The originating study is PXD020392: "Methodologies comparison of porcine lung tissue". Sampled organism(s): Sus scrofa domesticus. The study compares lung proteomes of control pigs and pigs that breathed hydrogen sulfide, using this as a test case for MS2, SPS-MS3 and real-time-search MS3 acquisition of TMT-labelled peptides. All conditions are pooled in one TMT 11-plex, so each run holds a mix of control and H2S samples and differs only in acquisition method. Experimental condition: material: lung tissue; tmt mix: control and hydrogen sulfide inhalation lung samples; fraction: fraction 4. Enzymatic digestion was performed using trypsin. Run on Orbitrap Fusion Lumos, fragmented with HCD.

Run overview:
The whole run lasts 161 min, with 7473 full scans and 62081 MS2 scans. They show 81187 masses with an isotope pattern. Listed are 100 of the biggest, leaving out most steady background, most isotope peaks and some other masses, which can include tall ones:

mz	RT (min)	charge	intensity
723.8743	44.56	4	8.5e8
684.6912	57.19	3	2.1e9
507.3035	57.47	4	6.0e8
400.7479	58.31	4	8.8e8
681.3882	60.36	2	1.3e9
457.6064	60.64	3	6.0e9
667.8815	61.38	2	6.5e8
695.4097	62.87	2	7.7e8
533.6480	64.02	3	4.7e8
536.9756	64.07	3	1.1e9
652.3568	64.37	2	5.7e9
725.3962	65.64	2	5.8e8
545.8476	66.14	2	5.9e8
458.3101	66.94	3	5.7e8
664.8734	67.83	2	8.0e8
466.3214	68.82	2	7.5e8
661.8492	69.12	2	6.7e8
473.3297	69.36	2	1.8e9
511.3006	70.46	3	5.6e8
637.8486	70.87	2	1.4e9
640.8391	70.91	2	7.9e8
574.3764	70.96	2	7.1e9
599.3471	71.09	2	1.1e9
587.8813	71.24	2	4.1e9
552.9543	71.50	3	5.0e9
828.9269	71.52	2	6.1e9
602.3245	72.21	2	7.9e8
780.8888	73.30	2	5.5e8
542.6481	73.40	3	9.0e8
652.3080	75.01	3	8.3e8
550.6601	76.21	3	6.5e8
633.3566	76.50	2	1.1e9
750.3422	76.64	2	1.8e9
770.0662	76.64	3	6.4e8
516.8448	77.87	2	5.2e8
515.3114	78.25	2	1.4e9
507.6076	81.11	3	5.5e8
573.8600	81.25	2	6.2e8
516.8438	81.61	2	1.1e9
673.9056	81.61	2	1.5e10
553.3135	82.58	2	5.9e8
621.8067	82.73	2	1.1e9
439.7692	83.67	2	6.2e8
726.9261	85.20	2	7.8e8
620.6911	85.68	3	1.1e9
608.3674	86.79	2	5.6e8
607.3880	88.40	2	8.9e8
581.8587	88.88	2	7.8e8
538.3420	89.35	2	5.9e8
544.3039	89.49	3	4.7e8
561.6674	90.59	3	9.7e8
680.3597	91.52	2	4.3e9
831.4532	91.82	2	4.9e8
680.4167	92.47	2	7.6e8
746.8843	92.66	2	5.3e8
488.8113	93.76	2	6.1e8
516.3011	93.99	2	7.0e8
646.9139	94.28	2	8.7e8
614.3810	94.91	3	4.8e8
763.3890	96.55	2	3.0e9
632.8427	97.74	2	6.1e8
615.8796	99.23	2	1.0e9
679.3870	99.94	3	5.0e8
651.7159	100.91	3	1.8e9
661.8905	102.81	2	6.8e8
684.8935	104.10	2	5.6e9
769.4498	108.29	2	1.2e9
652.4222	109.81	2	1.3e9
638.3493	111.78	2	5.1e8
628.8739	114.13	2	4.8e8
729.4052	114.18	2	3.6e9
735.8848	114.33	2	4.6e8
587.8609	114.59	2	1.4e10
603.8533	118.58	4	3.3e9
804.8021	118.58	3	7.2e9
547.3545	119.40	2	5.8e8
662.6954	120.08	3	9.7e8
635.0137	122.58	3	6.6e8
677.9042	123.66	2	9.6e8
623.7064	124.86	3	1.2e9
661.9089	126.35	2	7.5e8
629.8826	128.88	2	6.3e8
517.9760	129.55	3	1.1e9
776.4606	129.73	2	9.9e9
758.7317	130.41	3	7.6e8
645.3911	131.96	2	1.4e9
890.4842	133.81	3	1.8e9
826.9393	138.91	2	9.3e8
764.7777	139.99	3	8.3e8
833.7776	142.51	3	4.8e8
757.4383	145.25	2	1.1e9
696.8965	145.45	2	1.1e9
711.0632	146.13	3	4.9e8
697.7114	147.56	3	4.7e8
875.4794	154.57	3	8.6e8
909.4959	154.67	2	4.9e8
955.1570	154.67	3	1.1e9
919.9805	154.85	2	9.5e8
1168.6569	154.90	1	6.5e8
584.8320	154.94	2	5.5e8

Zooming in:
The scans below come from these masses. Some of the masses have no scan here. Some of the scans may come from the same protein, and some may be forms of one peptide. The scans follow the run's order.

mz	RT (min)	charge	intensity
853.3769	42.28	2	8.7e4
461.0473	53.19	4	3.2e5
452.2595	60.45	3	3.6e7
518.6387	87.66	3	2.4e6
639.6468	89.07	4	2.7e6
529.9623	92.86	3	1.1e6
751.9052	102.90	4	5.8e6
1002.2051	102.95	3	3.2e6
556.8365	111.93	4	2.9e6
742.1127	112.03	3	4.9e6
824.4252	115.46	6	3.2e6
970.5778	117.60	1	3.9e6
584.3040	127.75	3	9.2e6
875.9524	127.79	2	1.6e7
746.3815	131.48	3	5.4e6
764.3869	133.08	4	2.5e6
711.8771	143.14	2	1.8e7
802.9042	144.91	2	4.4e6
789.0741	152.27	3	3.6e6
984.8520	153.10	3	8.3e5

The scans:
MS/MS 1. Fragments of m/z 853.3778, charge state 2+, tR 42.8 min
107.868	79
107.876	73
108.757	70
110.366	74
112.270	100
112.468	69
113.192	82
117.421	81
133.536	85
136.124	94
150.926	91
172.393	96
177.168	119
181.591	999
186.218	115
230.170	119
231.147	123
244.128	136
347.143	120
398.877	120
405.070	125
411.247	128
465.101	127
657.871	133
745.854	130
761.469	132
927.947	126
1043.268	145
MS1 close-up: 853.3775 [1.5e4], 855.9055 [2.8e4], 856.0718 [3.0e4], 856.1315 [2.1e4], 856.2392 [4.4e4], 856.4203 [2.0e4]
Rank 1: unidentified

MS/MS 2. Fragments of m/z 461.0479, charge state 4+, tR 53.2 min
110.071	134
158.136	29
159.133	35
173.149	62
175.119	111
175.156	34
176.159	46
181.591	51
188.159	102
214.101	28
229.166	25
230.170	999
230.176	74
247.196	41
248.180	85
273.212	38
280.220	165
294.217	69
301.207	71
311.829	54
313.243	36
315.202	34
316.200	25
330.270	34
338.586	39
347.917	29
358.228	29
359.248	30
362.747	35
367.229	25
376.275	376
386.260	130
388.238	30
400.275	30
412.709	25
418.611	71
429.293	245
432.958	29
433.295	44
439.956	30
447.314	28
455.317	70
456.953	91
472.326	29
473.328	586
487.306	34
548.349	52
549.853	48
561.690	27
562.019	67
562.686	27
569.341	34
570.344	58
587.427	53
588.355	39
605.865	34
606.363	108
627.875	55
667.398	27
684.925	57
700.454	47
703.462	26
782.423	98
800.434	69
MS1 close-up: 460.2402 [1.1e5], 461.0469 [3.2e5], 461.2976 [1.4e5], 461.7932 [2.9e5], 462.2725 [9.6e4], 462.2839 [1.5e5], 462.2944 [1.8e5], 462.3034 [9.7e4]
Rank 1: (tmt)-K(tmt)PK(tmt)PDDPK(tmt) (prob. 75%)
Annotation:
110.071	134	unassigned
158.136	29	unassigned
159.133	35	unassigned
173.149	62	unassigned
175.119	111	unassigned
175.156	34	unassigned
176.159	46	unassigned
181.591	51	unassigned
188.159	102	unassigned
214.101	28	unassigned
229.166	25	unassigned
230.170	999	intact tag
230.176	74	unassigned
247.196	41	unassigned
248.180	85	unassigned
273.212	38	unassigned
280.220	165	unassigned
294.217	69	b1^2
301.207	71	unassigned
311.829	54	unassigned
313.243	36	unassigned
315.202	34	unassigned
316.200	25	unassigned
330.270	34	unassigned
338.586	39	unassigned
347.917	29	b3^3
358.228	29	unassigned
359.248	30	y1-17
362.747	35	unassigned
367.229	25	unassigned
376.275	376	y1
386.260	130	unassigned
388.238	30	unassigned
400.275	30	unassigned
412.709	25	unassigned
418.611	71	b5^3
429.293	245	unassigned
432.958	29	unassigned
433.295	44	unassigned
439.956	30	unassigned
447.314	28	unassigned
455.317	70	y2-18
456.953	91	b6^3
472.326	29	unassigned
473.328	586	y2
487.306	34	unassigned
548.349	52	unassigned
549.853	48	unassigned
561.690	27	unassigned
562.019	67	unassigned
562.686	27	unassigned
569.341	34	unassigned
570.344	58	y3-18
587.427	53	b1
588.355	39	y3
605.865	34	unassigned
606.363	108	unassigned
627.875	55	y7^2
667.398	27	internal-PK(tmt)PD
684.925	57	b6^2
700.454	47	unassigned
703.462	26	unassigned
782.423	98	y5-18
800.434	69	y5

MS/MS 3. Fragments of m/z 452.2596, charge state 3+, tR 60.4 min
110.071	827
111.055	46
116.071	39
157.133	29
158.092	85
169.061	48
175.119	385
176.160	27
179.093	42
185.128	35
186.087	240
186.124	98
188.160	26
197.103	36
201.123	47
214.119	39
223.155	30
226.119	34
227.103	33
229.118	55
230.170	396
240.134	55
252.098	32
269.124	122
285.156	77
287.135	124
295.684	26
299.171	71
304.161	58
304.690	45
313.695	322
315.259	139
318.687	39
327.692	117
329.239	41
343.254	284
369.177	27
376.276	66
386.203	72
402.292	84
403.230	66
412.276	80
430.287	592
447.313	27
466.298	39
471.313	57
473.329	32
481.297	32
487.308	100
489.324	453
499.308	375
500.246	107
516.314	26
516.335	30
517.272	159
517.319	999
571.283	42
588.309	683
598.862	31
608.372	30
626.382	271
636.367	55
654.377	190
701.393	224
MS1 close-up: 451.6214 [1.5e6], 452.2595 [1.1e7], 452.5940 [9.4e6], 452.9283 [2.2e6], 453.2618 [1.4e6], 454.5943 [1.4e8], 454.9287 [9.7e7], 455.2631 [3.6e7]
Rank 1: (tmt)-LSSHIANVER (prob. 99%)
Annotation:
110.071	827	imm. H
111.055	46	unassigned
116.071	39	unassigned
157.133	29	internal-IA-28
158.092	85	y1-17
169.061	48	unassigned
175.119	385	y1
176.160	27	unassigned
179.093	42	unassigned
185.128	35	internal-IA
186.087	240	internal-AN
186.124	98	internal-NV-28
188.160	26	unassigned
197.103	36	unassigned
201.123	47	internal-VE-28
214.119	39	internal-NV
223.155	30	unassigned
226.119	34	unassigned
227.103	33	unassigned
229.118	55	internal-VE
230.170	396	intact tag
240.134	55	unassigned
252.098	32	unassigned
269.124	122	unassigned
285.156	77	internal-ANV
287.135	124	y2-17
295.684	26	unassigned
299.171	71	internal-IAN
304.161	58	y2
304.690	45	unassigned
313.695	322	unassigned
315.259	139	a1
318.687	39	b4-18^2
327.692	117	b4^2
329.239	41	unassigned
343.254	284	b1
369.177	27	unassigned
376.276	66	unassigned
386.203	72	y3-17
402.292	84	a2
403.230	66	y3
412.276	80	b2-18
430.287	592	b2
447.313	27	unassigned
466.298	39	unassigned
471.313	57	unassigned
473.329	32	unassigned
481.297	32	unassigned
487.308	100	unassigned
489.324	453	a3
499.308	375	b3-18
500.246	107	y4-17
516.314	26	unassigned
516.335	30	unassigned
517.272	159	y4
517.319	999	b3
571.283	42	y5-17
588.309	683	y5
598.862	31	unassigned
608.372	30	unassigned
626.382	271	a4
636.367	55	b4-18
654.377	190	b4
701.393	224	y6

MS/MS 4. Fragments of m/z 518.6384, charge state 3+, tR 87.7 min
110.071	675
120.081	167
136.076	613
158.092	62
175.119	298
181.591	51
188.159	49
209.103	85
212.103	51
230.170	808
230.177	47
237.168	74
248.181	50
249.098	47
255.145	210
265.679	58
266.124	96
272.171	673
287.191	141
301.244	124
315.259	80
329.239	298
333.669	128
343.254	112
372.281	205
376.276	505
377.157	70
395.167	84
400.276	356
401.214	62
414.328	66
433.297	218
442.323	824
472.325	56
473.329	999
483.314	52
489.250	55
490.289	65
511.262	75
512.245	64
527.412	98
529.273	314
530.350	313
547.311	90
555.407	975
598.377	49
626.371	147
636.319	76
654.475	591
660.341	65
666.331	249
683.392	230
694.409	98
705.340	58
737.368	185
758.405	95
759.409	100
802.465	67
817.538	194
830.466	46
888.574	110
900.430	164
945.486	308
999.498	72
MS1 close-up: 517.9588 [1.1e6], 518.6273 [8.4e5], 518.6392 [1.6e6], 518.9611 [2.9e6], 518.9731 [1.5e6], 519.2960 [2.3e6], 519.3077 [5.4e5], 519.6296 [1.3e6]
Rank 1: (tmt)-VLIVYAHQEPR (prob. 99%)
Annotation:
110.071	675	imm. H
120.081	167	unassigned
136.076	613	imm. Y
158.092	62	y1-17
175.119	298	y1
181.591	51	unassigned
188.159	49	unassigned
209.103	85	internal-AH
212.103	51	unassigned
230.170	808	intact tag
230.177	47	unassigned
237.168	74	unassigned
248.181	50	unassigned
249.098	47	unassigned
255.145	210	y2-17
265.679	58	unassigned
266.124	96	internal-HQ
272.171	673	y2
287.191	141	unassigned
301.244	124	a1
315.259	80	unassigned
329.239	298	b1
333.669	128	y5^2
343.254	112	unassigned
372.281	205	unassigned
376.276	505	unassigned
377.157	70	internal-HQE-18
395.167	84	internal-HQE
400.276	356	unassigned
401.214	62	y3
414.328	66	a2
433.297	218	unassigned
442.323	824	b2
472.325	56	unassigned
473.329	999	unassigned
483.314	52	unassigned
489.250	55	unassigned
490.289	65	unassigned
511.262	75	y4-18
512.245	64	y4-17
527.412	98	a3
529.273	314	y4
530.350	313	unassigned
547.311	90	unassigned
555.407	975	b3
598.377	49	unassigned
626.371	147	unassigned
636.319	76	unassigned
654.475	591	b4
660.341	65	unassigned
666.331	249	y5
683.392	230	unassigned
694.409	98	unassigned
705.340	58	unassigned
737.368	185	y6
758.405	95	unassigned
759.409	100	unassigned
802.465	67	unassigned
817.538	194	b5
830.466	46	unassigned
888.574	110	b6
900.430	164	y7
945.486	308	unassigned
999.498	72	y8
Another precursor seems to contribute: (tmt)-GLPEGFDHPK(tmt), charge 3, m/z 518.96; its peaks: y1 376.276, b2 400.276, y2 473.329, b4 626.371, b5 683.392, b6 830.466, b7 945.486

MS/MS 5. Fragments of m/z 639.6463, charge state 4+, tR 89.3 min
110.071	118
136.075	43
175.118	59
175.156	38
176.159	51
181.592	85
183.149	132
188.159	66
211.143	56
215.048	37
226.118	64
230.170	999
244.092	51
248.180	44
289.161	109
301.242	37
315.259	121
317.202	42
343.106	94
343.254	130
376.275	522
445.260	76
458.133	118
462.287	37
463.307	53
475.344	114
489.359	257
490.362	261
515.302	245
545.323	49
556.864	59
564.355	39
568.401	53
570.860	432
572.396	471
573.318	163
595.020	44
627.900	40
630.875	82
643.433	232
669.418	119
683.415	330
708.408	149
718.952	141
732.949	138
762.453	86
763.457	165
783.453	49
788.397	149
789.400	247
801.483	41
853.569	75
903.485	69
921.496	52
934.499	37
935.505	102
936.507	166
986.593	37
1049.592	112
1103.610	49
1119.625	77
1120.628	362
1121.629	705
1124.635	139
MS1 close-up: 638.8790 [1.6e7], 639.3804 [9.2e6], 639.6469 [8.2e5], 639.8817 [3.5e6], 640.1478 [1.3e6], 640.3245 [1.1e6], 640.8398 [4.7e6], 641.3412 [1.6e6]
Rank 1: (tmt)-SQQPLK(tmt)PQVHTPIAPVK(tmt) (prob. 99%)
Annotation:
110.071	118	imm. H
136.075	43	unassigned
175.118	59	unassigned
175.156	38	unassigned
176.159	51	unassigned
181.592	85	unassigned
183.149	132	unassigned
188.159	66	unassigned
211.143	56	unassigned
215.048	37	unassigned
226.118	64	unassigned
230.170	999	intact tag
244.092	51	unassigned
248.180	44	unassigned
289.161	109	unassigned
301.242	37	unassigned
315.259	121	unassigned
317.202	42	b1
343.106	94	unassigned
343.254	130	unassigned
376.275	522	y1
445.260	76	b2
458.133	118	unassigned
462.287	37	unassigned
463.307	53	unassigned
475.344	114	y2
489.359	257	unassigned
490.362	261	unassigned
515.302	245	unassigned
545.323	49	a3
556.864	59	unassigned
564.355	39	unassigned
568.401	53	internal-PLK(tmt)
570.860	432	b6^2
572.396	471	y3
573.318	163	b3
595.020	44	unassigned
627.900	40	unassigned
630.875	82	unassigned
643.433	232	y4
669.418	119	unassigned
683.415	330	b8^2
708.408	149	unassigned
718.952	141	unassigned
732.949	138	b9^2
762.453	86	unassigned
763.457	165	unassigned
783.453	49	b5
788.397	149	unassigned
789.400	247	unassigned
801.483	41	b10^2
853.569	75	y6
903.485	69	unassigned
921.496	52	unassigned
934.499	37	unassigned
935.505	102	unassigned
936.507	166	unassigned
986.593	37	unassigned
1049.592	112	unassigned
1103.610	49	unassigned
1119.625	77	unassigned
1120.628	362	unassigned
1121.629	705	unassigned
1124.635	139	unassigned
Another precursor seems to contribute: (tmt)-LGDSADLK(tmt), charge 2, m/z 638.88; its peaks: y2 489.359, b3 515.302, y5 762.453, b6 788.397, y7 934.499

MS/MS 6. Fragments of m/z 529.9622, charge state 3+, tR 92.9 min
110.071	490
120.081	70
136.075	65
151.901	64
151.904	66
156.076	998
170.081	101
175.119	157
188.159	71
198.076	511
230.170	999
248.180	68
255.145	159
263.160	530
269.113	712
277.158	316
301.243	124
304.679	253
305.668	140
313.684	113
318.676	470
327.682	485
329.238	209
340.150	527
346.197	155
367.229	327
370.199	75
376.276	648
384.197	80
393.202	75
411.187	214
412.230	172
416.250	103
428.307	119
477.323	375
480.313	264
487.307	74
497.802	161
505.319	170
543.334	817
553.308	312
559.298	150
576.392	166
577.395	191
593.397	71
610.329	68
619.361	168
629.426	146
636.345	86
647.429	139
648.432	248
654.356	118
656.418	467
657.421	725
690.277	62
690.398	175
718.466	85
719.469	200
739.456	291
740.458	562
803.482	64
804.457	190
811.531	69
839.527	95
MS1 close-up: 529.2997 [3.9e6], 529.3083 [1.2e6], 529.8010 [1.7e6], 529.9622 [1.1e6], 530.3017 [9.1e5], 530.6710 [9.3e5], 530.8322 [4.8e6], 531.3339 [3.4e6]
Rank 1: (tmt)-WHTMLANEK(tmt) (prob. 99%)
Annotation:
110.071	490	imm. H
120.081	70	unassigned
136.075	65	unassigned
151.901	64	unassigned
151.904	66	unassigned
156.076	998	unassigned
170.081	101	unassigned
175.119	157	unassigned
188.159	71	unassigned
198.076	511	unassigned
230.170	999	intact tag
248.180	68	unassigned
255.145	159	unassigned
263.160	530	unassigned
269.113	712	unassigned
277.158	316	b2^2
301.243	124	unassigned
304.679	253	unassigned
305.668	140	unassigned
313.684	113	unassigned
318.676	470	b3-18^2
327.682	485	b3^2
329.238	209	unassigned
340.150	527	unassigned
346.197	155	unassigned
367.229	327	unassigned
370.199	75	unassigned
376.276	648	y1
384.197	80	b4-18^2
393.202	75	b4^2
411.187	214	unassigned
412.230	172	unassigned
416.250	103	b1
428.307	119	unassigned
477.323	375	unassigned
480.313	264	unassigned
487.307	74	y2-18
497.802	161	unassigned
505.319	170	y2
543.334	817	unassigned
553.308	312	b2
559.298	150	unassigned
576.392	166	unassigned
577.395	191	unassigned
593.397	71	unassigned
610.329	68	unassigned
619.361	168	y3
629.426	146	unassigned
636.345	86	b3-18
647.429	139	unassigned
648.432	248	unassigned
654.356	118	b3
656.418	467	unassigned
657.421	725	unassigned
690.277	62	unassigned
690.398	175	y4
718.466	85	unassigned
719.469	200	unassigned
739.456	291	unassigned
740.458	562	unassigned
803.482	64	y5
804.457	190	unassigned
811.531	69	unassigned
839.527	95	unassigned

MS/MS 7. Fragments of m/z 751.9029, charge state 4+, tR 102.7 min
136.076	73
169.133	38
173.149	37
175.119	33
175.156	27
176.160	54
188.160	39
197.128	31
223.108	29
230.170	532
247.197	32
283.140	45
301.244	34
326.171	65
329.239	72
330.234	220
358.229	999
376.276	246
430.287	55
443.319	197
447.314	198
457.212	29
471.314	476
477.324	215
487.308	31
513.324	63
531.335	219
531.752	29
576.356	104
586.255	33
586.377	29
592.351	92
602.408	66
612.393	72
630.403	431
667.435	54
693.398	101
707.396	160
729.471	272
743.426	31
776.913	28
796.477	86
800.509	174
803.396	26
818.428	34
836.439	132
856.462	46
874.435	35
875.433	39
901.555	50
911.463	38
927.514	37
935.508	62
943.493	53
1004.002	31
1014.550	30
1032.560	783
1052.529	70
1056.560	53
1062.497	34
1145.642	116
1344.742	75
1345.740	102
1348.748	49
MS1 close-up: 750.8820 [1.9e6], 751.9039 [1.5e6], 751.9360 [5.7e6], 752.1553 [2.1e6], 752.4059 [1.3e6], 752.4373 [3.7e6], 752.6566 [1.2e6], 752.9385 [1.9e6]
Rank 1: (tmt)-VTTVVATPGQGPDRPQEVSYTDTK(tmt) (prob. 99%)
Annotation:
136.076	73	imm. Y
169.133	38	unassigned
173.149	37	unassigned
175.119	33	unassigned
175.156	27	unassigned
176.160	54	unassigned
188.160	39	unassigned
197.128	31	unassigned
223.108	29	unassigned
230.170	532	intact tag
247.197	32	unassigned
283.140	45	internal-PGQ
301.244	34	a1
326.171	65	unassigned
329.239	72	b1
330.234	220	unassigned
358.229	999	unassigned
376.276	246	y1
430.287	55	b2
443.319	197	unassigned
447.314	198	unassigned
457.212	29	unassigned
471.314	476	unassigned
477.324	215	y2
487.308	31	unassigned
513.324	63	b3-18
531.335	219	b3
531.752	29	unassigned
576.356	104	unassigned
586.255	33	unassigned
586.377	29	unassigned
592.351	92	y3
602.408	66	a4
612.393	72	b4-18
630.403	431	b4
667.435	54	unassigned
693.398	101	y4
707.396	160	unassigned
729.471	272	b5
743.426	31	unassigned
776.913	28	y11^2
796.477	86	unassigned
800.509	174	b6
803.396	26	unassigned
818.428	34	unassigned
836.439	132	unassigned
856.462	46	y5
874.435	35	y13-17^2
875.433	39	unassigned
901.555	50	b7
911.463	38	y14^2
927.514	37	unassigned
935.508	62	unassigned
943.493	53	y6
1004.002	31	y16^2
1014.550	30	unassigned
1032.560	783	unassigned
1052.529	70	y17^2
1056.560	53	unassigned
1062.497	34	unassigned
1145.642	116	unassigned
1344.742	75	unassigned
1345.740	102	unassigned
1348.748	49	unassigned
Another precursor seems to contribute: (tmt)-QIPVEMEAK(tmt), charge 2, m/z 751.94; its peaks: y2 447.314, b2 471.314, y3 576.356, b4 667.435, y4 707.396, b5 796.477, y5 836.439, b6 927.514, y6 935.508, y7 1032.560, b7 1056.560, y8 1145.642

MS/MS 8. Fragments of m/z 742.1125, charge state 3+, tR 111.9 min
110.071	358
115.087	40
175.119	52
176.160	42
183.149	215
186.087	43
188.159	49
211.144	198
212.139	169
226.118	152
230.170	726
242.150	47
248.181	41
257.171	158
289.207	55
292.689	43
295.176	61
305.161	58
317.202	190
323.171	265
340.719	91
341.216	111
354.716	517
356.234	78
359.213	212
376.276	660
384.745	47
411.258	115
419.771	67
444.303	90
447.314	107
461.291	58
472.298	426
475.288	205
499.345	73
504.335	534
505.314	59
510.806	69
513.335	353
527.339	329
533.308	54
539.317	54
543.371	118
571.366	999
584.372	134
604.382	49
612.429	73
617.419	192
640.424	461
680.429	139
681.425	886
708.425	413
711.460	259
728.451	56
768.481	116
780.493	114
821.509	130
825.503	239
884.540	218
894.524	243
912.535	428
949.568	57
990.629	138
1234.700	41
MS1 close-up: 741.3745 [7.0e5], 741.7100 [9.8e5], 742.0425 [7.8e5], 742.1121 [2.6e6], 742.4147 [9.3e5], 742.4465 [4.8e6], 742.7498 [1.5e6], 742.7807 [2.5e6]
Rank 1: (tmt)-SPLLAGGSPPQPIVPAHK(tmt) (prob. 99%)
Annotation:
110.071	358	imm. H
115.087	40	unassigned
175.119	52	unassigned
176.160	42	unassigned
183.149	215	internal-PL-28
186.087	43	internal-AGG
188.159	49	unassigned
211.144	198	internal-PL
212.139	169	unassigned
226.118	152	internal-PQ
230.170	726	intact tag
242.150	47	internal-LAG
248.181	41	unassigned
257.171	158	y2^2
289.207	55	a1
292.689	43	y3^2
295.176	61	unassigned
305.161	58	unassigned
317.202	190	b1
323.171	265	internal-PPQ
340.719	91	unassigned
341.216	111	y4^2
354.716	517	unassigned
356.234	78	unassigned
359.213	212	unassigned
376.276	660	y1
384.745	47	unassigned
411.258	115	unassigned
419.771	67	unassigned
444.303	90	unassigned
447.314	107	unassigned
461.291	58	unassigned
472.298	426	unassigned
475.288	205	unassigned
499.345	73	a3
504.335	534	unassigned
505.314	59	unassigned
510.806	69	unassigned
513.335	353	y2
527.339	329	b3
533.308	54	internal-PPQPI
539.317	54	unassigned
543.371	118	unassigned
571.366	999	unassigned
584.372	134	y3
604.382	49	unassigned
612.429	73	a4
617.419	192	unassigned
640.424	461	b4
680.429	139	unassigned
681.425	886	y4
708.425	413	unassigned
711.460	259	b5
728.451	56	unassigned
768.481	116	b6
780.493	114	y5
821.509	130	unassigned
825.503	239	b7
884.540	218	a8
894.524	243	b8-18
912.535	428	b8
949.568	57	unassigned
990.629	138	y7
1234.700	41	b11

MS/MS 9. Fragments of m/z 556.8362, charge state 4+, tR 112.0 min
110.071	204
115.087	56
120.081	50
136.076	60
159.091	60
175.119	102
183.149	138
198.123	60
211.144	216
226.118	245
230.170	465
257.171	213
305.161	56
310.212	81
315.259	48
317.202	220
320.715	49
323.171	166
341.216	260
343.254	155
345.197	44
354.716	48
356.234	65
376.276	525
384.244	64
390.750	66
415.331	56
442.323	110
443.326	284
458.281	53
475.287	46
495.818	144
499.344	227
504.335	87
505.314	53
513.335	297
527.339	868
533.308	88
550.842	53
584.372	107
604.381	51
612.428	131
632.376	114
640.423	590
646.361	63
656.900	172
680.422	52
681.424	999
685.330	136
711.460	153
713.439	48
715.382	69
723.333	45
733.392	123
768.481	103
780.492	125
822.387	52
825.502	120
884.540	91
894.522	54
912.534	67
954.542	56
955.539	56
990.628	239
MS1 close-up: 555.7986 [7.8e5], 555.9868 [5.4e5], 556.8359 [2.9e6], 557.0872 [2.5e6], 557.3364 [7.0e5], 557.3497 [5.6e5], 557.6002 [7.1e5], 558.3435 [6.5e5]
The same neutral mass as scan 8, in a different charge state and at about the same time. Recurring here: that scan's y1, y2, y2^2, y3, y4, y4^2, y5 and y7.
Rank 1: (tmt)-SPLLAGGSPPQPIVPAHK(tmt) (prob. 99%)
Annotation:
110.071	204	imm. H
115.087	56	unassigned
120.081	50	unassigned
136.076	60	unassigned
159.091	60	unassigned
175.119	102	unassigned
183.149	138	internal-PL-28
198.123	60	internal-PQ-28
211.144	216	internal-PL
226.118	245	internal-PQ
230.170	465	intact tag
257.171	213	y2^2
305.161	56	unassigned
310.212	81	internal-PIV
315.259	48	unassigned
317.202	220	b1
320.715	49	unassigned
323.171	166	internal-PPQ
341.216	260	y4^2
343.254	155	unassigned
345.197	44	unassigned
354.716	48	unassigned
356.234	65	unassigned
376.276	525	y1
384.244	64	unassigned
390.750	66	y5^2
415.331	56	unassigned
442.323	110	unassigned
443.326	284	unassigned
458.281	53	unassigned
475.287	46	unassigned
495.818	144	y7^2
499.344	227	a3
504.335	87	unassigned
505.314	53	unassigned
513.335	297	y2
527.339	868	b3
533.308	88	internal-PPQPI
550.842	53	unassigned
584.372	107	y3
604.381	51	unassigned
612.428	131	a4
632.376	114	internal-PPQPIV
640.423	590	b4
646.361	63	unassigned
656.900	172	y10^2
680.422	52	unassigned
681.424	999	y4
685.330	136	unassigned
711.460	153	b5
713.439	48	unassigned
715.382	69	unassigned
723.333	45	unassigned
733.392	123	unassigned
768.481	103	b6
780.492	125	y5
822.387	52	unassigned
825.502	120	b7
884.540	91	a8
894.522	54	b8-18
912.534	67	b8
954.542	56	unassigned
955.539	56	unassigned
990.628	239	y7

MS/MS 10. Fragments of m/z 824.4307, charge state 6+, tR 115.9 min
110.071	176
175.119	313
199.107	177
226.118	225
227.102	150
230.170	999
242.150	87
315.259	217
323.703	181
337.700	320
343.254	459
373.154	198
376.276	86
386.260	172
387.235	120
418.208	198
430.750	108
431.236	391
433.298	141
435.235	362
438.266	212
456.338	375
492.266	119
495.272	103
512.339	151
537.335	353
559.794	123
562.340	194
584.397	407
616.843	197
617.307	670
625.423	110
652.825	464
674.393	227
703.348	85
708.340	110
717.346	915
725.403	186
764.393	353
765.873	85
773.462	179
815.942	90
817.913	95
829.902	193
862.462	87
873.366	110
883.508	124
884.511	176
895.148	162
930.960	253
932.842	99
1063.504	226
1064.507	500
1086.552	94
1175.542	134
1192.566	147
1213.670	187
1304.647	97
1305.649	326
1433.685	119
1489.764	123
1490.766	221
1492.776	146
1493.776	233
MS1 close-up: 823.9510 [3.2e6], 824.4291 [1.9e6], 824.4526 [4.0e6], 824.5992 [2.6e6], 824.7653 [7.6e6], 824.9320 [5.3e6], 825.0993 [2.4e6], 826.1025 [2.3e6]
Rank 1: (tmt)-AHVHVSEEDAEPAGM(ox)LQVLGPK(tmt)PTLPEGTEDTVK(tmt)EDAANR (prob. 99%)
Annotation:
110.071	176	imm. H
175.119	313	y1
199.107	177	internal-PT
226.118	225	internal-PAG
227.102	150	internal-EP
230.170	999	intact tag
242.150	87	internal-LQ
315.259	217	unassigned
323.703	181	unassigned
337.700	320	b4^2
343.254	459	unassigned
373.154	198	internal-PAGM(ox)
376.276	86	unassigned
386.260	172	unassigned
387.235	120	b5^2
418.208	198	unassigned
430.750	108	b6^2
431.236	391	y4
433.298	141	unassigned
435.235	362	unassigned
438.266	212	b2
456.338	375	unassigned
492.266	119	unassigned
495.272	103	b7^2
512.339	151	internal-GPK(tmt)
537.335	353	b3
559.794	123	b8^2
562.340	194	unassigned
584.397	407	unassigned
616.843	197	y9^2
617.307	670	b9^2
625.423	110	internal-LGPK(tmt)
652.825	464	b10^2
674.393	227	b4
703.348	85	unassigned
708.340	110	b11-18^2
717.346	915	b11^2
725.403	186	unassigned
764.393	353	unassigned
765.873	85	b12^2
773.462	179	b5
815.942	90	unassigned
817.913	95	y13^2
829.902	193	b14^2
862.462	87	unassigned
873.366	110	unassigned
883.508	124	unassigned
884.511	176	unassigned
895.148	162	y21^3
930.960	253	y15^2
932.842	99	y22^3
1063.504	226	unassigned
1064.507	500	unassigned
1086.552	94	y18^2
1175.542	134	unassigned
1192.566	147	unassigned
1213.670	187	unassigned
1304.647	97	b10
1305.649	326	unassigned
1433.685	119	b11
1489.764	123	unassigned
1490.766	221	unassigned
1492.776	146	unassigned
1493.776	233	unassigned

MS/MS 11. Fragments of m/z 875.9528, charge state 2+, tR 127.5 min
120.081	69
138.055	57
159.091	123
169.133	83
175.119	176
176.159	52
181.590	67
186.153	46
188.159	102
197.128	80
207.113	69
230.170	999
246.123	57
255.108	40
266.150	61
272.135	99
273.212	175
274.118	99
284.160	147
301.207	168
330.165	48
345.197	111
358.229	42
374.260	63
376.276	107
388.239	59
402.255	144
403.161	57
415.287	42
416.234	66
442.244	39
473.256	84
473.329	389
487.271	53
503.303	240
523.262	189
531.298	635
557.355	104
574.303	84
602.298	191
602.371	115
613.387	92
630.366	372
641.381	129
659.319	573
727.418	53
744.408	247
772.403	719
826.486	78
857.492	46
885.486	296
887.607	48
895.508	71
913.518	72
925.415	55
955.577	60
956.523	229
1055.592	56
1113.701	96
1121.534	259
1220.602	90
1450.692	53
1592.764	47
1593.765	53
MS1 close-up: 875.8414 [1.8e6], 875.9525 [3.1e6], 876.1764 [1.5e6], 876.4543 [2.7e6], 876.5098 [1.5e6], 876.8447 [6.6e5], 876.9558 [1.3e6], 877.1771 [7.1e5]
Rank 1: (tmt)-ATEVPVSWESFNR (prob. 99%)
Annotation:
120.081	69	imm. F
138.055	57	unassigned
159.091	123	imm. W
169.133	83	unassigned
175.119	176	y1
176.159	52	unassigned
181.590	67	unassigned
186.153	46	unassigned
188.159	102	unassigned
197.128	80	unassigned
207.113	69	unassigned
230.170	999	intact tag
246.123	57	unassigned
255.108	40	unassigned
266.150	61	internal-PVS-18
272.135	99	y2-17
273.212	175	a1
274.118	99	unassigned
284.160	147	internal-PVS
301.207	168	b1
330.165	48	internal-TEV
345.197	111	unassigned
358.229	42	unassigned
374.260	63	a2
376.276	107	unassigned
388.239	59	unassigned
402.255	144	b2
403.161	57	internal-SWE
415.287	42	unassigned
416.234	66	unassigned
442.244	39	unassigned
473.256	84	unassigned
473.329	389	unassigned
487.271	53	unassigned
503.303	240	a3
523.262	189	y4
531.298	635	b3
557.355	104	unassigned
574.303	84	unassigned
602.298	191	y10-17^2
602.371	115	a4
613.387	92	unassigned
630.366	372	b4
641.381	129	unassigned
659.319	573	unassigned
727.418	53	b5
744.408	247	unassigned
772.403	719	unassigned
826.486	78	b6
857.492	46	unassigned
885.486	296	unassigned
887.607	48	unassigned
895.508	71	b7-18
913.518	72	b7
925.415	55	y7
955.577	60	unassigned
956.523	229	unassigned
1055.592	56	unassigned
1113.701	96	unassigned
1121.534	259	y9
1220.602	90	y10
1450.692	53	y12
1592.764	47	unassigned
1593.765	53	unassigned
Another precursor seems to contribute: (tmt)-DAGEGLLAVQITDPEGK(tmt)PK(tmt), charge 3, m/z 875.84; its peaks: y1 376.276, b2 416.234, b3 473.256, y2 473.329, b5 659.319, b6 772.403, b7 885.486, y4 887.607, b8 956.523, b9 1055.592, y6 1113.701

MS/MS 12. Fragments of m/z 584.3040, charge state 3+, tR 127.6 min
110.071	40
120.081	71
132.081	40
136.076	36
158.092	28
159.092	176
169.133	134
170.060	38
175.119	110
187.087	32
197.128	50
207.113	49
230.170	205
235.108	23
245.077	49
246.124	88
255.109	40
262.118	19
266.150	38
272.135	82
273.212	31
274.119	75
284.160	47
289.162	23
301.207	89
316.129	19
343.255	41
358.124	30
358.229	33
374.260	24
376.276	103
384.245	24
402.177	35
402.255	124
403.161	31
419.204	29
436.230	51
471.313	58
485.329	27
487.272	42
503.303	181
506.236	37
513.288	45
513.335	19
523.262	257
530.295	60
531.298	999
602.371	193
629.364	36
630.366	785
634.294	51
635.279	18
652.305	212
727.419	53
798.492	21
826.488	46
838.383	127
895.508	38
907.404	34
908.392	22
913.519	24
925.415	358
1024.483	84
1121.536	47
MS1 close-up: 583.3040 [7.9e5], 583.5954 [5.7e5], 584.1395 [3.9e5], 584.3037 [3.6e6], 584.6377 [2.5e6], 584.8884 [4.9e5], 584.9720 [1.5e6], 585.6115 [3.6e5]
The same neutral mass as scan 11, in a different charge state and at about the same time. Recurring here: scan 11's b4, b5, b6, b7, y1, y4, y7 and y9.
Rank 1: (tmt)-ATEVPVSWESFNR (prob. 99%)
Annotation:
110.071	40	unassigned
120.081	71	imm. F
132.081	40	unassigned
136.076	36	unassigned
158.092	28	y1-17
159.092	176	imm. W
169.133	134	internal-VP-28
170.060	38	unassigned
175.119	110	y1
187.087	32	unassigned
197.128	50	internal-VP
207.113	49	internal-SF-28
230.170	205	intact tag
235.108	23	internal-SF
245.077	49	unassigned
246.124	88	internal-SW-28
255.109	40	unassigned
262.118	19	internal-FN
266.150	38	internal-PVS-18
272.135	82	y2-17
273.212	31	a1
274.119	75	internal-SW
284.160	47	internal-PVS
289.162	23	y2
301.207	89	b1
316.129	19	internal-WE
343.255	41	unassigned
358.124	30	unassigned
358.229	33	unassigned
374.260	24	a2
376.276	103	unassigned
384.245	24	b2-18
402.177	35	unassigned
402.255	124	b2
403.161	31	internal-SWE
419.204	29	y3-17
436.230	51	y3
471.313	58	unassigned
485.329	27	unassigned
487.272	42	unassigned
503.303	181	a3
506.236	37	y4-17
513.288	45	b3-18
513.335	19	unassigned
523.262	257	y4
530.295	60	unassigned
531.298	999	b3
602.371	193	a4
629.364	36	unassigned
630.366	785	b4
634.294	51	y5-18
635.279	18	y5-17
652.305	212	y5
727.419	53	b5
798.492	21	a6
826.488	46	b6
838.383	127	y6
895.508	38	b7-18
907.404	34	y7-18
908.392	22	y7-17
913.519	24	b7
925.415	358	y7
1024.483	84	y8
1121.536	47	y9

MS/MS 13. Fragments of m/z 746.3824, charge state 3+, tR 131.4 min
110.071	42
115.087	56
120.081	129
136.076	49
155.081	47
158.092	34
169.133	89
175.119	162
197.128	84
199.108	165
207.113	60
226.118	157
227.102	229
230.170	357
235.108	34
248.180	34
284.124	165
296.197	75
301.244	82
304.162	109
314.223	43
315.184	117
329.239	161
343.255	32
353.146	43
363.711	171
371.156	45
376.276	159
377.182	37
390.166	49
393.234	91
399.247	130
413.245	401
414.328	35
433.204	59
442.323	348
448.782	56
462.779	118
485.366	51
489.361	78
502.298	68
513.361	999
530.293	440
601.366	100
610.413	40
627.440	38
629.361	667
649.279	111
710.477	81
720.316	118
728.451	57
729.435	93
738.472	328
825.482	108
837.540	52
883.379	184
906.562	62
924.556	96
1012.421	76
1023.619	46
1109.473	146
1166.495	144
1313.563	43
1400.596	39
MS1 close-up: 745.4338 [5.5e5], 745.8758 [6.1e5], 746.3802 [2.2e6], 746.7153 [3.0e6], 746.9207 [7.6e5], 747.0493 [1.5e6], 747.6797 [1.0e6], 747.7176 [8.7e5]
Rank 1: (tmt)-VLAPQVSFGPEYASEEER (prob. 99%)
Annotation:
110.071	42	unassigned
115.087	56	unassigned
120.081	129	imm. F
136.076	49	imm. Y
155.081	47	internal-GP
158.092	34	y1-17
169.133	89	unassigned
175.119	162	y1
197.128	84	unassigned
199.108	165	internal-PE-28
207.113	60	internal-SF-28
226.118	157	internal-PQ
227.102	229	internal-PE
230.170	357	intact tag
235.108	34	internal-SF
248.180	34	unassigned
284.124	165	internal-GPE
296.197	75	unassigned
301.244	82	a1
304.162	109	y2
314.223	43	unassigned
315.184	117	unassigned
329.239	161	b1
343.255	32	unassigned
353.146	43	unassigned
363.711	171	unassigned
371.156	45	unassigned
376.276	159	unassigned
377.182	37	unassigned
390.166	49	internal-PEY
393.234	91	unassigned
399.247	130	unassigned
413.245	401	unassigned
414.328	35	a2
433.204	59	y3
442.323	348	b2
448.782	56	unassigned
462.779	118	unassigned
485.366	51	a3
489.361	78	unassigned
502.298	68	unassigned
513.361	999	b3
530.293	440	unassigned
601.366	100	unassigned
610.413	40	b4
627.440	38	unassigned
629.361	667	unassigned
649.279	111	y5
710.477	81	a5
720.316	118	y6
728.451	57	unassigned
729.435	93	unassigned
738.472	328	b5
825.482	108	unassigned
837.540	52	b6
883.379	184	y7
906.562	62	b7-18
924.556	96	unassigned
1012.421	76	y8
1023.619	46	unassigned
1109.473	146	y9
1166.495	144	y10
1313.563	43	y11
1400.596	39	y12

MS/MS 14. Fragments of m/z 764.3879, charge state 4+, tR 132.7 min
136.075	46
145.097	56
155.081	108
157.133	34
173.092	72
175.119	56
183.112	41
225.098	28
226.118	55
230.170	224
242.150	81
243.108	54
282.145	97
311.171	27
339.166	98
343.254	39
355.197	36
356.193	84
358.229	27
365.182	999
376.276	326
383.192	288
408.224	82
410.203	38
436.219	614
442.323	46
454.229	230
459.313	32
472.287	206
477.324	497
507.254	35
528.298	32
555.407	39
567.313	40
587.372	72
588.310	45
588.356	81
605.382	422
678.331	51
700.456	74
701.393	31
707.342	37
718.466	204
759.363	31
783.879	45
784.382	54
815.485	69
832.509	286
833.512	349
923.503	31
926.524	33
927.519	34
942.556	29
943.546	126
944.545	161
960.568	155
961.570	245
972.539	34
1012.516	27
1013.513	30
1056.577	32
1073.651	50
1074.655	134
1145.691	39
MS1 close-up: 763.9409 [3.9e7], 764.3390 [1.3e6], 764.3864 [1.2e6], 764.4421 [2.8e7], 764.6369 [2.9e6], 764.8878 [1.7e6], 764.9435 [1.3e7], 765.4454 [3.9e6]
Compared with scan 3, the neutral mass is about 1699.77 Da heavier. Recurring here: scan 3's y1, y5 and y6.
Rank 1: (tmt)-NWRDPDQVDGPGLSYLSSHIANVER (prob. 90%)
Annotation:
136.075	46	imm. Y
145.097	56	unassigned
155.081	108	unassigned
157.133	34	unassigned
173.092	72	unassigned
175.119	56	y1
183.112	41	unassigned
225.098	28	unassigned
226.118	55	unassigned
230.170	224	intact tag
242.150	81	unassigned
243.108	54	unassigned
282.145	97	unassigned
311.171	27	unassigned
339.166	98	unassigned
343.254	39	unassigned
355.197	36	unassigned
356.193	84	unassigned
358.229	27	unassigned
365.182	999	unassigned
376.276	326	unassigned
383.192	288	unassigned
408.224	82	unassigned
410.203	38	unassigned
436.219	614	unassigned
442.323	46	unassigned
454.229	230	unassigned
459.313	32	unassigned
472.287	206	unassigned
477.324	497	unassigned
507.254	35	b6^2
528.298	32	unassigned
555.407	39	unassigned
567.313	40	unassigned
587.372	72	unassigned
588.310	45	y5
588.356	81	unassigned
605.382	422	unassigned
678.331	51	b9^2
700.456	74	unassigned
701.393	31	y6
707.342	37	unassigned
718.466	204	unassigned
759.363	31	unassigned
783.879	45	b12^2
784.382	54	b12^2 13C
815.485	69	unassigned
832.509	286	unassigned
833.512	349	unassigned
923.503	31	unassigned
926.524	33	unassigned
927.519	34	unassigned
942.556	29	unassigned
943.546	126	unassigned
944.545	161	unassigned
960.568	155	unassigned
961.570	245	unassigned
972.539	34	unassigned
1012.516	27	y9
1013.513	30	y9 13C
1056.577	32	unassigned
1073.651	50	unassigned
1074.655	134	unassigned
1145.691	39	unassigned

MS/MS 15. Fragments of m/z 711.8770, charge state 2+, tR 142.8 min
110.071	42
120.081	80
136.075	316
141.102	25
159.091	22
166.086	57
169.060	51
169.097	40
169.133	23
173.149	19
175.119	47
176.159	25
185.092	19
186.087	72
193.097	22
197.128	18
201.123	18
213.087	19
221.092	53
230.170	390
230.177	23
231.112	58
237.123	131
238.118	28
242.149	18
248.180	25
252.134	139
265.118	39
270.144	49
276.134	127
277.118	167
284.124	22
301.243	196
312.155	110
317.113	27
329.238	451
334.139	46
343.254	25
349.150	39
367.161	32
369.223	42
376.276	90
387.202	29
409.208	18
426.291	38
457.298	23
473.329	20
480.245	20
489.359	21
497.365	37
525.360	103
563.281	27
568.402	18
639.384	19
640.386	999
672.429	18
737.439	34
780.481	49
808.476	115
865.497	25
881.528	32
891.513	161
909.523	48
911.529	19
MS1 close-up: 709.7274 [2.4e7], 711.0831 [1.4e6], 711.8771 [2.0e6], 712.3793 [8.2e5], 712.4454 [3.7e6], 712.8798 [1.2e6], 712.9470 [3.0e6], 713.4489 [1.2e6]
Rank 1: (tmt)-VPVDPATYGQF (prob. 99%)
Annotation:
110.071	42	unassigned
120.081	80	imm. F
136.075	316	imm. Y
141.102	25	internal-PA-28
159.091	22	unassigned
166.086	57	y1
169.060	51	unassigned
169.097	40	internal-PA
169.133	23	internal-PV-28
173.149	19	unassigned
175.119	47	unassigned
176.159	25	unassigned
185.092	19	internal-DP-28
186.087	72	internal-GQ
193.097	22	internal-YG-28
197.128	18	internal-PV
201.123	18	unassigned
213.087	19	internal-DP
221.092	53	internal-YG
230.170	390	intact tag
230.177	23	unassigned
231.112	58	unassigned
237.123	131	internal-TY-28
238.118	28	unassigned
242.149	18	unassigned
248.180	25	unassigned
252.134	139	internal-PAT-18
265.118	39	internal-TY
270.144	49	internal-PAT
276.134	127	y2-18
277.118	167	y2-17
284.124	22	internal-DPA
301.243	196	a1
312.155	110	internal-PVD
317.113	27	unassigned
329.238	451	b1
334.139	46	y3-17
343.254	25	unassigned
349.150	39	internal-YGQ
367.161	32	unassigned
369.223	42	unassigned
376.276	90	unassigned
387.202	29	unassigned
409.208	18	internal-PVDP
426.291	38	b2
457.298	23	unassigned
473.329	20	unassigned
480.245	20	internal-PVDPA
489.359	21	unassigned
497.365	37	a3
525.360	103	b3
563.281	27	unassigned
568.402	18	unassigned
639.384	19	unassigned
640.386	999	b4
672.429	18	unassigned
737.439	34	b5
780.481	49	a6
808.476	115	b6
865.497	25	unassigned
881.528	32	a7
891.513	161	b7-18
909.523	48	b7
911.529	19	unassigned

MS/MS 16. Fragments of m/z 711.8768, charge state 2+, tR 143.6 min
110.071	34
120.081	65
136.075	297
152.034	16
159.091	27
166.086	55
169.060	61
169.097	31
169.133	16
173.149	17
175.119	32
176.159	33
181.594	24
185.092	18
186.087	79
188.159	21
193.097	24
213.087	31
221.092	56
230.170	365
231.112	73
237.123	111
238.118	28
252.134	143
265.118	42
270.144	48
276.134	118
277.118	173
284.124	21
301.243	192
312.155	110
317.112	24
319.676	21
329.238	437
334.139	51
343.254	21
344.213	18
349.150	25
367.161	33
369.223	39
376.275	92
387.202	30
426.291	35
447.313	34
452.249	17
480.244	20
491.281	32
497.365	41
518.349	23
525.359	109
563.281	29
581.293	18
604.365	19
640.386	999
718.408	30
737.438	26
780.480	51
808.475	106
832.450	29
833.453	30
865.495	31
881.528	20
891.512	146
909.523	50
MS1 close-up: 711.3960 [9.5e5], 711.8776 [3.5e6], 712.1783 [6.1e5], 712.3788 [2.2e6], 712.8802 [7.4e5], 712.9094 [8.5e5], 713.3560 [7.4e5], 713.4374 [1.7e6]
Same precursor as scan 15. The peaks in common include that scan's b1, b2, b3, b4, b5, b6, b7 and y1.
Rank 1: (tmt)-VPVDPATYGQF (prob. 99%)
Annotation:
110.071	34	unassigned
120.081	65	imm. F
136.075	297	imm. Y
152.034	16	unassigned
159.091	27	unassigned
166.086	55	y1
169.060	61	unassigned
169.097	31	internal-PA
169.133	16	unassigned
173.149	17	unassigned
175.119	32	unassigned
176.159	33	unassigned
181.594	24	unassigned
185.092	18	internal-DP-28
186.087	79	internal-GQ
188.159	21	unassigned
193.097	24	internal-YG-28
213.087	31	internal-DP
221.092	56	internal-YG
230.170	365	intact tag
231.112	73	unassigned
237.123	111	internal-TY-28
238.118	28	unassigned
252.134	143	internal-PAT-18
265.118	42	internal-TY
270.144	48	internal-PAT
276.134	118	y2-18
277.118	173	y2-17
284.124	21	internal-DPA
301.243	192	a1
312.155	110	internal-PVD
317.112	24	unassigned
319.676	21	unassigned
329.238	437	b1
334.139	51	y3-17
343.254	21	unassigned
344.213	18	unassigned
349.150	25	internal-YGQ
367.161	33	unassigned
369.223	39	unassigned
376.275	92	unassigned
387.202	30	unassigned
426.291	35	b2
447.313	34	unassigned
452.249	17	unassigned
480.244	20	internal-PVDPA
491.281	32	unassigned
497.365	41	a3
518.349	23	unassigned
525.359	109	b3
563.281	29	unassigned
581.293	18	internal-PVDPAT
604.365	19	unassigned
640.386	999	b4
718.408	30	unassigned
737.438	26	b5
780.480	51	a6
808.475	106	b6
832.450	29	unassigned
833.453	30	unassigned
865.495	31	unassigned
881.528	20	a7
891.512	146	b7-18
909.523	50	b7

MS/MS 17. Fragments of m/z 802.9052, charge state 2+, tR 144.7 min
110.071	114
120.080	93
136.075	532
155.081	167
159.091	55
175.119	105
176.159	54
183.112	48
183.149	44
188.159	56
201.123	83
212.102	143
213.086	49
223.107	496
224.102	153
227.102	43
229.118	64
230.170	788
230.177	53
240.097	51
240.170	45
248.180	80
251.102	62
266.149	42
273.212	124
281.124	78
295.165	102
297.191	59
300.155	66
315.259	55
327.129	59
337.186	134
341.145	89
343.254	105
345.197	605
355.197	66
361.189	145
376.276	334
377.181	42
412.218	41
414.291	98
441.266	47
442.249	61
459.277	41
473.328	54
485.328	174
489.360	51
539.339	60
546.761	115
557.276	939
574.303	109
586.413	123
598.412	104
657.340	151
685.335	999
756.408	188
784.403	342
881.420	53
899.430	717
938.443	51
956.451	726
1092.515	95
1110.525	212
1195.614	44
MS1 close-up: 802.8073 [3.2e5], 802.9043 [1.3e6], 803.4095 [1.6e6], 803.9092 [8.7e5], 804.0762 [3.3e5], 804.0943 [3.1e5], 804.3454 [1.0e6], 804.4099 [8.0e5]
Rank 1: (tmt)-DPDQVDGPGLSYL (prob. 99%)
Annotation:
110.071	114	unassigned
120.080	93	unassigned
136.075	532	imm. Y
155.081	167	internal-GP
159.091	55	unassigned
175.119	105	unassigned
176.159	54	unassigned
183.112	48	internal-LS-18
183.149	44	unassigned
188.159	56	unassigned
201.123	83	internal-LS
212.102	143	internal-GPG
213.086	49	internal-PD
223.107	496	internal-SY-28
224.102	153	unassigned
227.102	43	unassigned
229.118	64	unassigned
230.170	788	intact tag
230.177	53	unassigned
240.097	51	unassigned
240.170	45	unassigned
248.180	80	unassigned
251.102	62	internal-SY
266.149	42	unassigned
273.212	124	unassigned
281.124	78	unassigned
295.165	102	y2
297.191	59	unassigned
300.155	66	unassigned
315.259	55	unassigned
327.129	59	internal-DGPG
337.186	134	unassigned
341.145	89	internal-PDQ
343.254	105	unassigned
345.197	605	b1
355.197	66	internal-PGLS
361.189	145	unassigned
376.276	334	unassigned
377.181	42	unassigned
412.218	41	unassigned
414.291	98	unassigned
441.266	47	unassigned
442.249	61	b2
459.277	41	unassigned
473.328	54	unassigned
485.328	174	unassigned
489.360	51	unassigned
539.339	60	unassigned
546.761	115	unassigned
557.276	939	b3
574.303	109	unassigned
586.413	123	unassigned
598.412	104	unassigned
657.340	151	a4
685.335	999	b4
756.408	188	a5
784.403	342	b5
881.420	53	b6-18
899.430	717	b6
938.443	51	b7-18
956.451	726	b7
1092.515	95	b9-18
1110.525	212	b9
1195.614	44	unassigned

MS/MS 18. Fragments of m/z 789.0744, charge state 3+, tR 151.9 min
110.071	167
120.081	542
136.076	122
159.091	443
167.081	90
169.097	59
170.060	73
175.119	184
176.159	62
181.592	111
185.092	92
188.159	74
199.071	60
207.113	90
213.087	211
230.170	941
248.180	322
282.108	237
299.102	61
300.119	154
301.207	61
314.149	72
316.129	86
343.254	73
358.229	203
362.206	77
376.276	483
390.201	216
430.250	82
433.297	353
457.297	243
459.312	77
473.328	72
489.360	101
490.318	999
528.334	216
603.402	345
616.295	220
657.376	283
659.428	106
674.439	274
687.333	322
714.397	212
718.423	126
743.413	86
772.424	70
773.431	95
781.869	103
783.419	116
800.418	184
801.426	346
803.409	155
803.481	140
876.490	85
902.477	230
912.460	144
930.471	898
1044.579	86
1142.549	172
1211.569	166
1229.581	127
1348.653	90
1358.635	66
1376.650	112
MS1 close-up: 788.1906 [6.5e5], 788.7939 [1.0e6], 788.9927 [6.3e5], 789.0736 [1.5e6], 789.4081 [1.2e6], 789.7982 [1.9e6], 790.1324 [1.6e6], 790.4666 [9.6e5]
Rank 1: (tmt)-QVAEGSEPDSFWEALGGK(tmt) (prob. 99%)
Annotation:
110.071	167	unassigned
120.081	542	imm. F
136.076	122	unassigned
159.091	443	imm. W
167.081	90	unassigned
169.097	59	unassigned
170.060	73	unassigned
175.119	184	unassigned
176.159	62	unassigned
181.592	111	unassigned
185.092	92	internal-PD-28
188.159	74	unassigned
199.071	60	unassigned
207.113	90	unassigned
213.087	211	internal-PD
230.170	941	intact tag
248.180	322	unassigned
282.108	237	internal-PDS-18
299.102	61	unassigned
300.119	154	internal-PDS
301.207	61	unassigned
314.149	72	unassigned
316.129	86	internal-WE
343.254	73	unassigned
358.229	203	b1
362.206	77	unassigned
376.276	483	y1
390.201	216	unassigned
430.250	82	unassigned
433.297	353	y2
457.297	243	b2
459.312	77	unassigned
473.328	72	unassigned
489.360	101	unassigned
490.318	999	y3
528.334	216	b3
603.402	345	y4
616.295	220	unassigned
657.376	283	b4
659.428	106	unassigned
674.439	274	y5
687.333	322	unassigned
714.397	212	b5
718.423	126	unassigned
743.413	86	unassigned
772.424	70	unassigned
773.431	95	a6
781.869	103	unassigned
783.419	116	b6-18
800.418	184	unassigned
801.426	346	b6
803.409	155	unassigned
803.481	140	y6
876.490	85	unassigned
902.477	230	a7
912.460	144	b7-18
930.471	898	b7
1044.579	86	unassigned
1142.549	172	b9
1211.569	166	b10-18
1229.581	127	b10
1348.653	90	a11
1358.635	66	b11-18
1376.650	112	b11

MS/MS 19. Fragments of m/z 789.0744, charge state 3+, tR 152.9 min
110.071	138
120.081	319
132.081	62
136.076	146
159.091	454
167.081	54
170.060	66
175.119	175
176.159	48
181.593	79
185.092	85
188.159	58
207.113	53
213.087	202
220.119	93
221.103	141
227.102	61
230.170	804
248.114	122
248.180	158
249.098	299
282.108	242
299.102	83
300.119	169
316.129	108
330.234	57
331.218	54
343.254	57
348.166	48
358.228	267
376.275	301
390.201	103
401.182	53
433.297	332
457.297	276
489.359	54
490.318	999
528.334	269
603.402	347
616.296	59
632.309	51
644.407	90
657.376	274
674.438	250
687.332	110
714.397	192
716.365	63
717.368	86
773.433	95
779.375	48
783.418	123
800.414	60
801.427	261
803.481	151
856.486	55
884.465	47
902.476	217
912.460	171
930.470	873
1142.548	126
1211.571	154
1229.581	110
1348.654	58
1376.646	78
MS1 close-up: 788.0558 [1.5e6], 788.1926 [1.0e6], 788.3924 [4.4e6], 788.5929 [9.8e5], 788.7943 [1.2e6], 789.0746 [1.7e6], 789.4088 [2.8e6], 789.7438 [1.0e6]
Same precursor as scan 18. Shared peaks include scan 18's b10, b11, y1, y2, y3, y4, y5 and y6.
Rank 1: (tmt)-QVAEGSEPDSFWEALGGK(tmt) (prob. 99%)
Annotation:
110.071	138	unassigned
120.081	319	imm. F
132.081	62	unassigned
136.076	146	unassigned
159.091	454	imm. W
167.081	54	unassigned
170.060	66	unassigned
175.119	175	unassigned
176.159	48	unassigned
181.593	79	unassigned
185.092	85	internal-PD-28
188.159	58	unassigned
207.113	53	unassigned
213.087	202	internal-PD
220.119	93	unassigned
221.103	141	unassigned
227.102	61	internal-EP
230.170	804	intact tag
248.114	122	unassigned
248.180	158	unassigned
249.098	299	unassigned
282.108	242	internal-PDS-18
299.102	83	unassigned
300.119	169	internal-PDS
316.129	108	internal-WE
330.234	57	a1
331.218	54	unassigned
343.254	57	unassigned
348.166	48	unassigned
358.228	267	b1
376.275	301	y1
390.201	103	unassigned
401.182	53	unassigned
433.297	332	y2
457.297	276	b2
489.359	54	unassigned
490.318	999	y3
528.334	269	b3
603.402	347	y4
616.296	59	unassigned
632.309	51	unassigned
644.407	90	unassigned
657.376	274	b4
674.438	250	y5
687.332	110	unassigned
714.397	192	b5
716.365	63	unassigned
717.368	86	unassigned
773.433	95	a6
779.375	48	unassigned
783.418	123	b6-18
800.414	60	unassigned
801.427	261	b6
803.481	151	y6
856.486	55	unassigned
884.465	47	unassigned
902.476	217	a7
912.460	171	b7-18
930.470	873	b7
1142.548	126	b9
1211.571	154	b10-18
1229.581	110	b10
1348.654	58	a11
1376.646	78	b11

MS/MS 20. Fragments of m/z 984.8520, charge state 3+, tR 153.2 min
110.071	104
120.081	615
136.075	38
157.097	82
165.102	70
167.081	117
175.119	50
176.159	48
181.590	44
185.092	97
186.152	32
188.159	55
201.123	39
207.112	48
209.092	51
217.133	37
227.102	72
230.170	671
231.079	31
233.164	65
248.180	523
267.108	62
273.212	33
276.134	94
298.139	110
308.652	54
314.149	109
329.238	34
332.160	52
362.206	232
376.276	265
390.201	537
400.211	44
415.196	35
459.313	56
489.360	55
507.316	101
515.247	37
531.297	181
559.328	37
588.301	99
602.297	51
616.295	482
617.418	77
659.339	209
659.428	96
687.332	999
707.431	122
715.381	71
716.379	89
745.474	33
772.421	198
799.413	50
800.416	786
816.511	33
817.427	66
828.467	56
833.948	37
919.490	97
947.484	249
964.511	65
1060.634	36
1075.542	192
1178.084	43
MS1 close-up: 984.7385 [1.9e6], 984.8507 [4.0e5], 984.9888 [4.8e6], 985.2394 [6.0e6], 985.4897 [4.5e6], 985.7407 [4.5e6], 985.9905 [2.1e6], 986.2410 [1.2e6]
Rank 1: (tmt)-VSN(deam)GAGTM(ox)TVSLVADENPFAQGALK(tmt) (prob. 90%)
Annotation:
110.071	104	unassigned
120.081	615	imm. F
136.075	38	unassigned
157.097	82	unassigned
165.102	70	unassigned
167.081	117	unassigned
175.119	50	unassigned
176.159	48	unassigned
181.590	44	unassigned
185.092	97	unassigned
186.152	32	unassigned
188.159	55	unassigned
201.123	39	unassigned
207.112	48	unassigned
209.092	51	unassigned
217.133	37	unassigned
227.102	72	unassigned
230.170	671	intact tag
231.079	31	unassigned
233.164	65	unassigned
248.180	523	unassigned
267.108	62	unassigned
273.212	33	unassigned
276.134	94	unassigned
298.139	110	unassigned
308.652	54	unassigned
314.149	109	unassigned
329.238	34	b1
332.160	52	unassigned
362.206	232	unassigned
376.276	265	y1
390.201	537	unassigned
400.211	44	unassigned
415.196	35	unassigned
459.313	56	unassigned
489.360	55	y2
507.316	101	unassigned
515.247	37	unassigned
531.297	181	b3
559.328	37	unassigned
588.301	99	unassigned
602.297	51	unassigned
616.295	482	unassigned
617.418	77	y4
659.339	209	unassigned
659.428	96	unassigned
687.332	999	unassigned
707.431	122	unassigned
715.381	71	unassigned
716.379	89	b6
745.474	33	y5
772.421	198	unassigned
799.413	50	b7-18
800.416	786	unassigned
816.511	33	y6
817.427	66	b7
828.467	56	unassigned
833.948	37	unassigned
919.490	97	unassigned
947.484	249	unassigned
964.511	65	unassigned
1060.634	36	y8
1075.542	192	unassigned
1178.084	43	unassigned

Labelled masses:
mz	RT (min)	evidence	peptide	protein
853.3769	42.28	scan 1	no label	-
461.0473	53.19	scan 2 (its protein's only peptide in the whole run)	(tmt)-K(tmt)PK(tmt)PDDPK(tmt) (uncertain)	KDM4B, if the peptide is right (rests on one peptide)
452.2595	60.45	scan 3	(tmt)-LSSHIANVER	GSN
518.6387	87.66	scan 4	(tmt)-VLIVYAHQEPR	Ribosyldihydronicotinamide dehydrogenase [quinone] (A0A8D1E089)
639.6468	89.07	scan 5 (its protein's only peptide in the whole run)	(tmt)-SQQPLK(tmt)PQVHTPIAPVK(tmt)	SCYL2 (rests on one peptide)
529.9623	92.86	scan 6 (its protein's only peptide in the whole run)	(tmt)-WHTMLANEK(tmt)	SPRYD4 (rests on one peptide)
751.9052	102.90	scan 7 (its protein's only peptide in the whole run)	(tmt)-VTTVVATPGQGPDRPQEVSYTDTK(tmt)	GSK3B (rests on one peptide)
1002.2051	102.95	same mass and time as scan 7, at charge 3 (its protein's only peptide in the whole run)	(tmt)-VTTVVATPGQGPDRPQEVSYTDTK(tmt)	GSK3B (rests on one peptide)
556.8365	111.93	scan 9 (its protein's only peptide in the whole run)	(tmt)-SPLLAGGSPPQPIVPAHK(tmt)	DUSP19 (rests on one peptide)
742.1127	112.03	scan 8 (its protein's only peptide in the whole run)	(tmt)-SPLLAGGSPPQPIVPAHK(tmt)	DUSP19 (rests on one peptide)
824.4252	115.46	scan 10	(tmt)-AHVHVSEEDAEPAGM(ox)LQVLGPK(tmt)PTLPEGTEDTVK(tmt)EDAANR	GSN
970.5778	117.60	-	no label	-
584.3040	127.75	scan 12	(tmt)-ATEVPVSWESFNR	GSN
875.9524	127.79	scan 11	(tmt)-ATEVPVSWESFNR	GSN
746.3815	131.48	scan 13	(tmt)-VLAPQVSFGPEYASEEER	Ribosyldihydronicotinamide dehydrogenase [quinone] (A0A8D1E089)
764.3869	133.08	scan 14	(tmt)-NWRDPDQVDGPGLSYLSSHIANVER	GSN
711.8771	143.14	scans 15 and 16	(tmt)-VPVDPATYGQF	GSN
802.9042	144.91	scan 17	(tmt)-DPDQVDGPGLSYL	GSN
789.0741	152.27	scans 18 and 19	(tmt)-QVAEGSEPDSFWEALGGK(tmt)	GSN
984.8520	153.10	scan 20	(tmt)-VSN(deam)GAGTM(ox)TVSLVADENPFAQGALK(tmt)	GSN

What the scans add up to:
- Scans 3, 10, 11, 12, 14, 15, 16, 17, 18, 19 and 20: 8 peptides of Gelsolin (GSN, P20305). These scans cover residues 190-202, 246-285, 293-317, 385-409, 448-458 and 621-638 of its 772 residues.
- Scans 4 and 13: 2 peptides of Ribosyldihydronicotinamide dehydrogenase [quinone] (A0A8D1E089). These scans cover residues 6-16 and 184-201 of its 231 residues.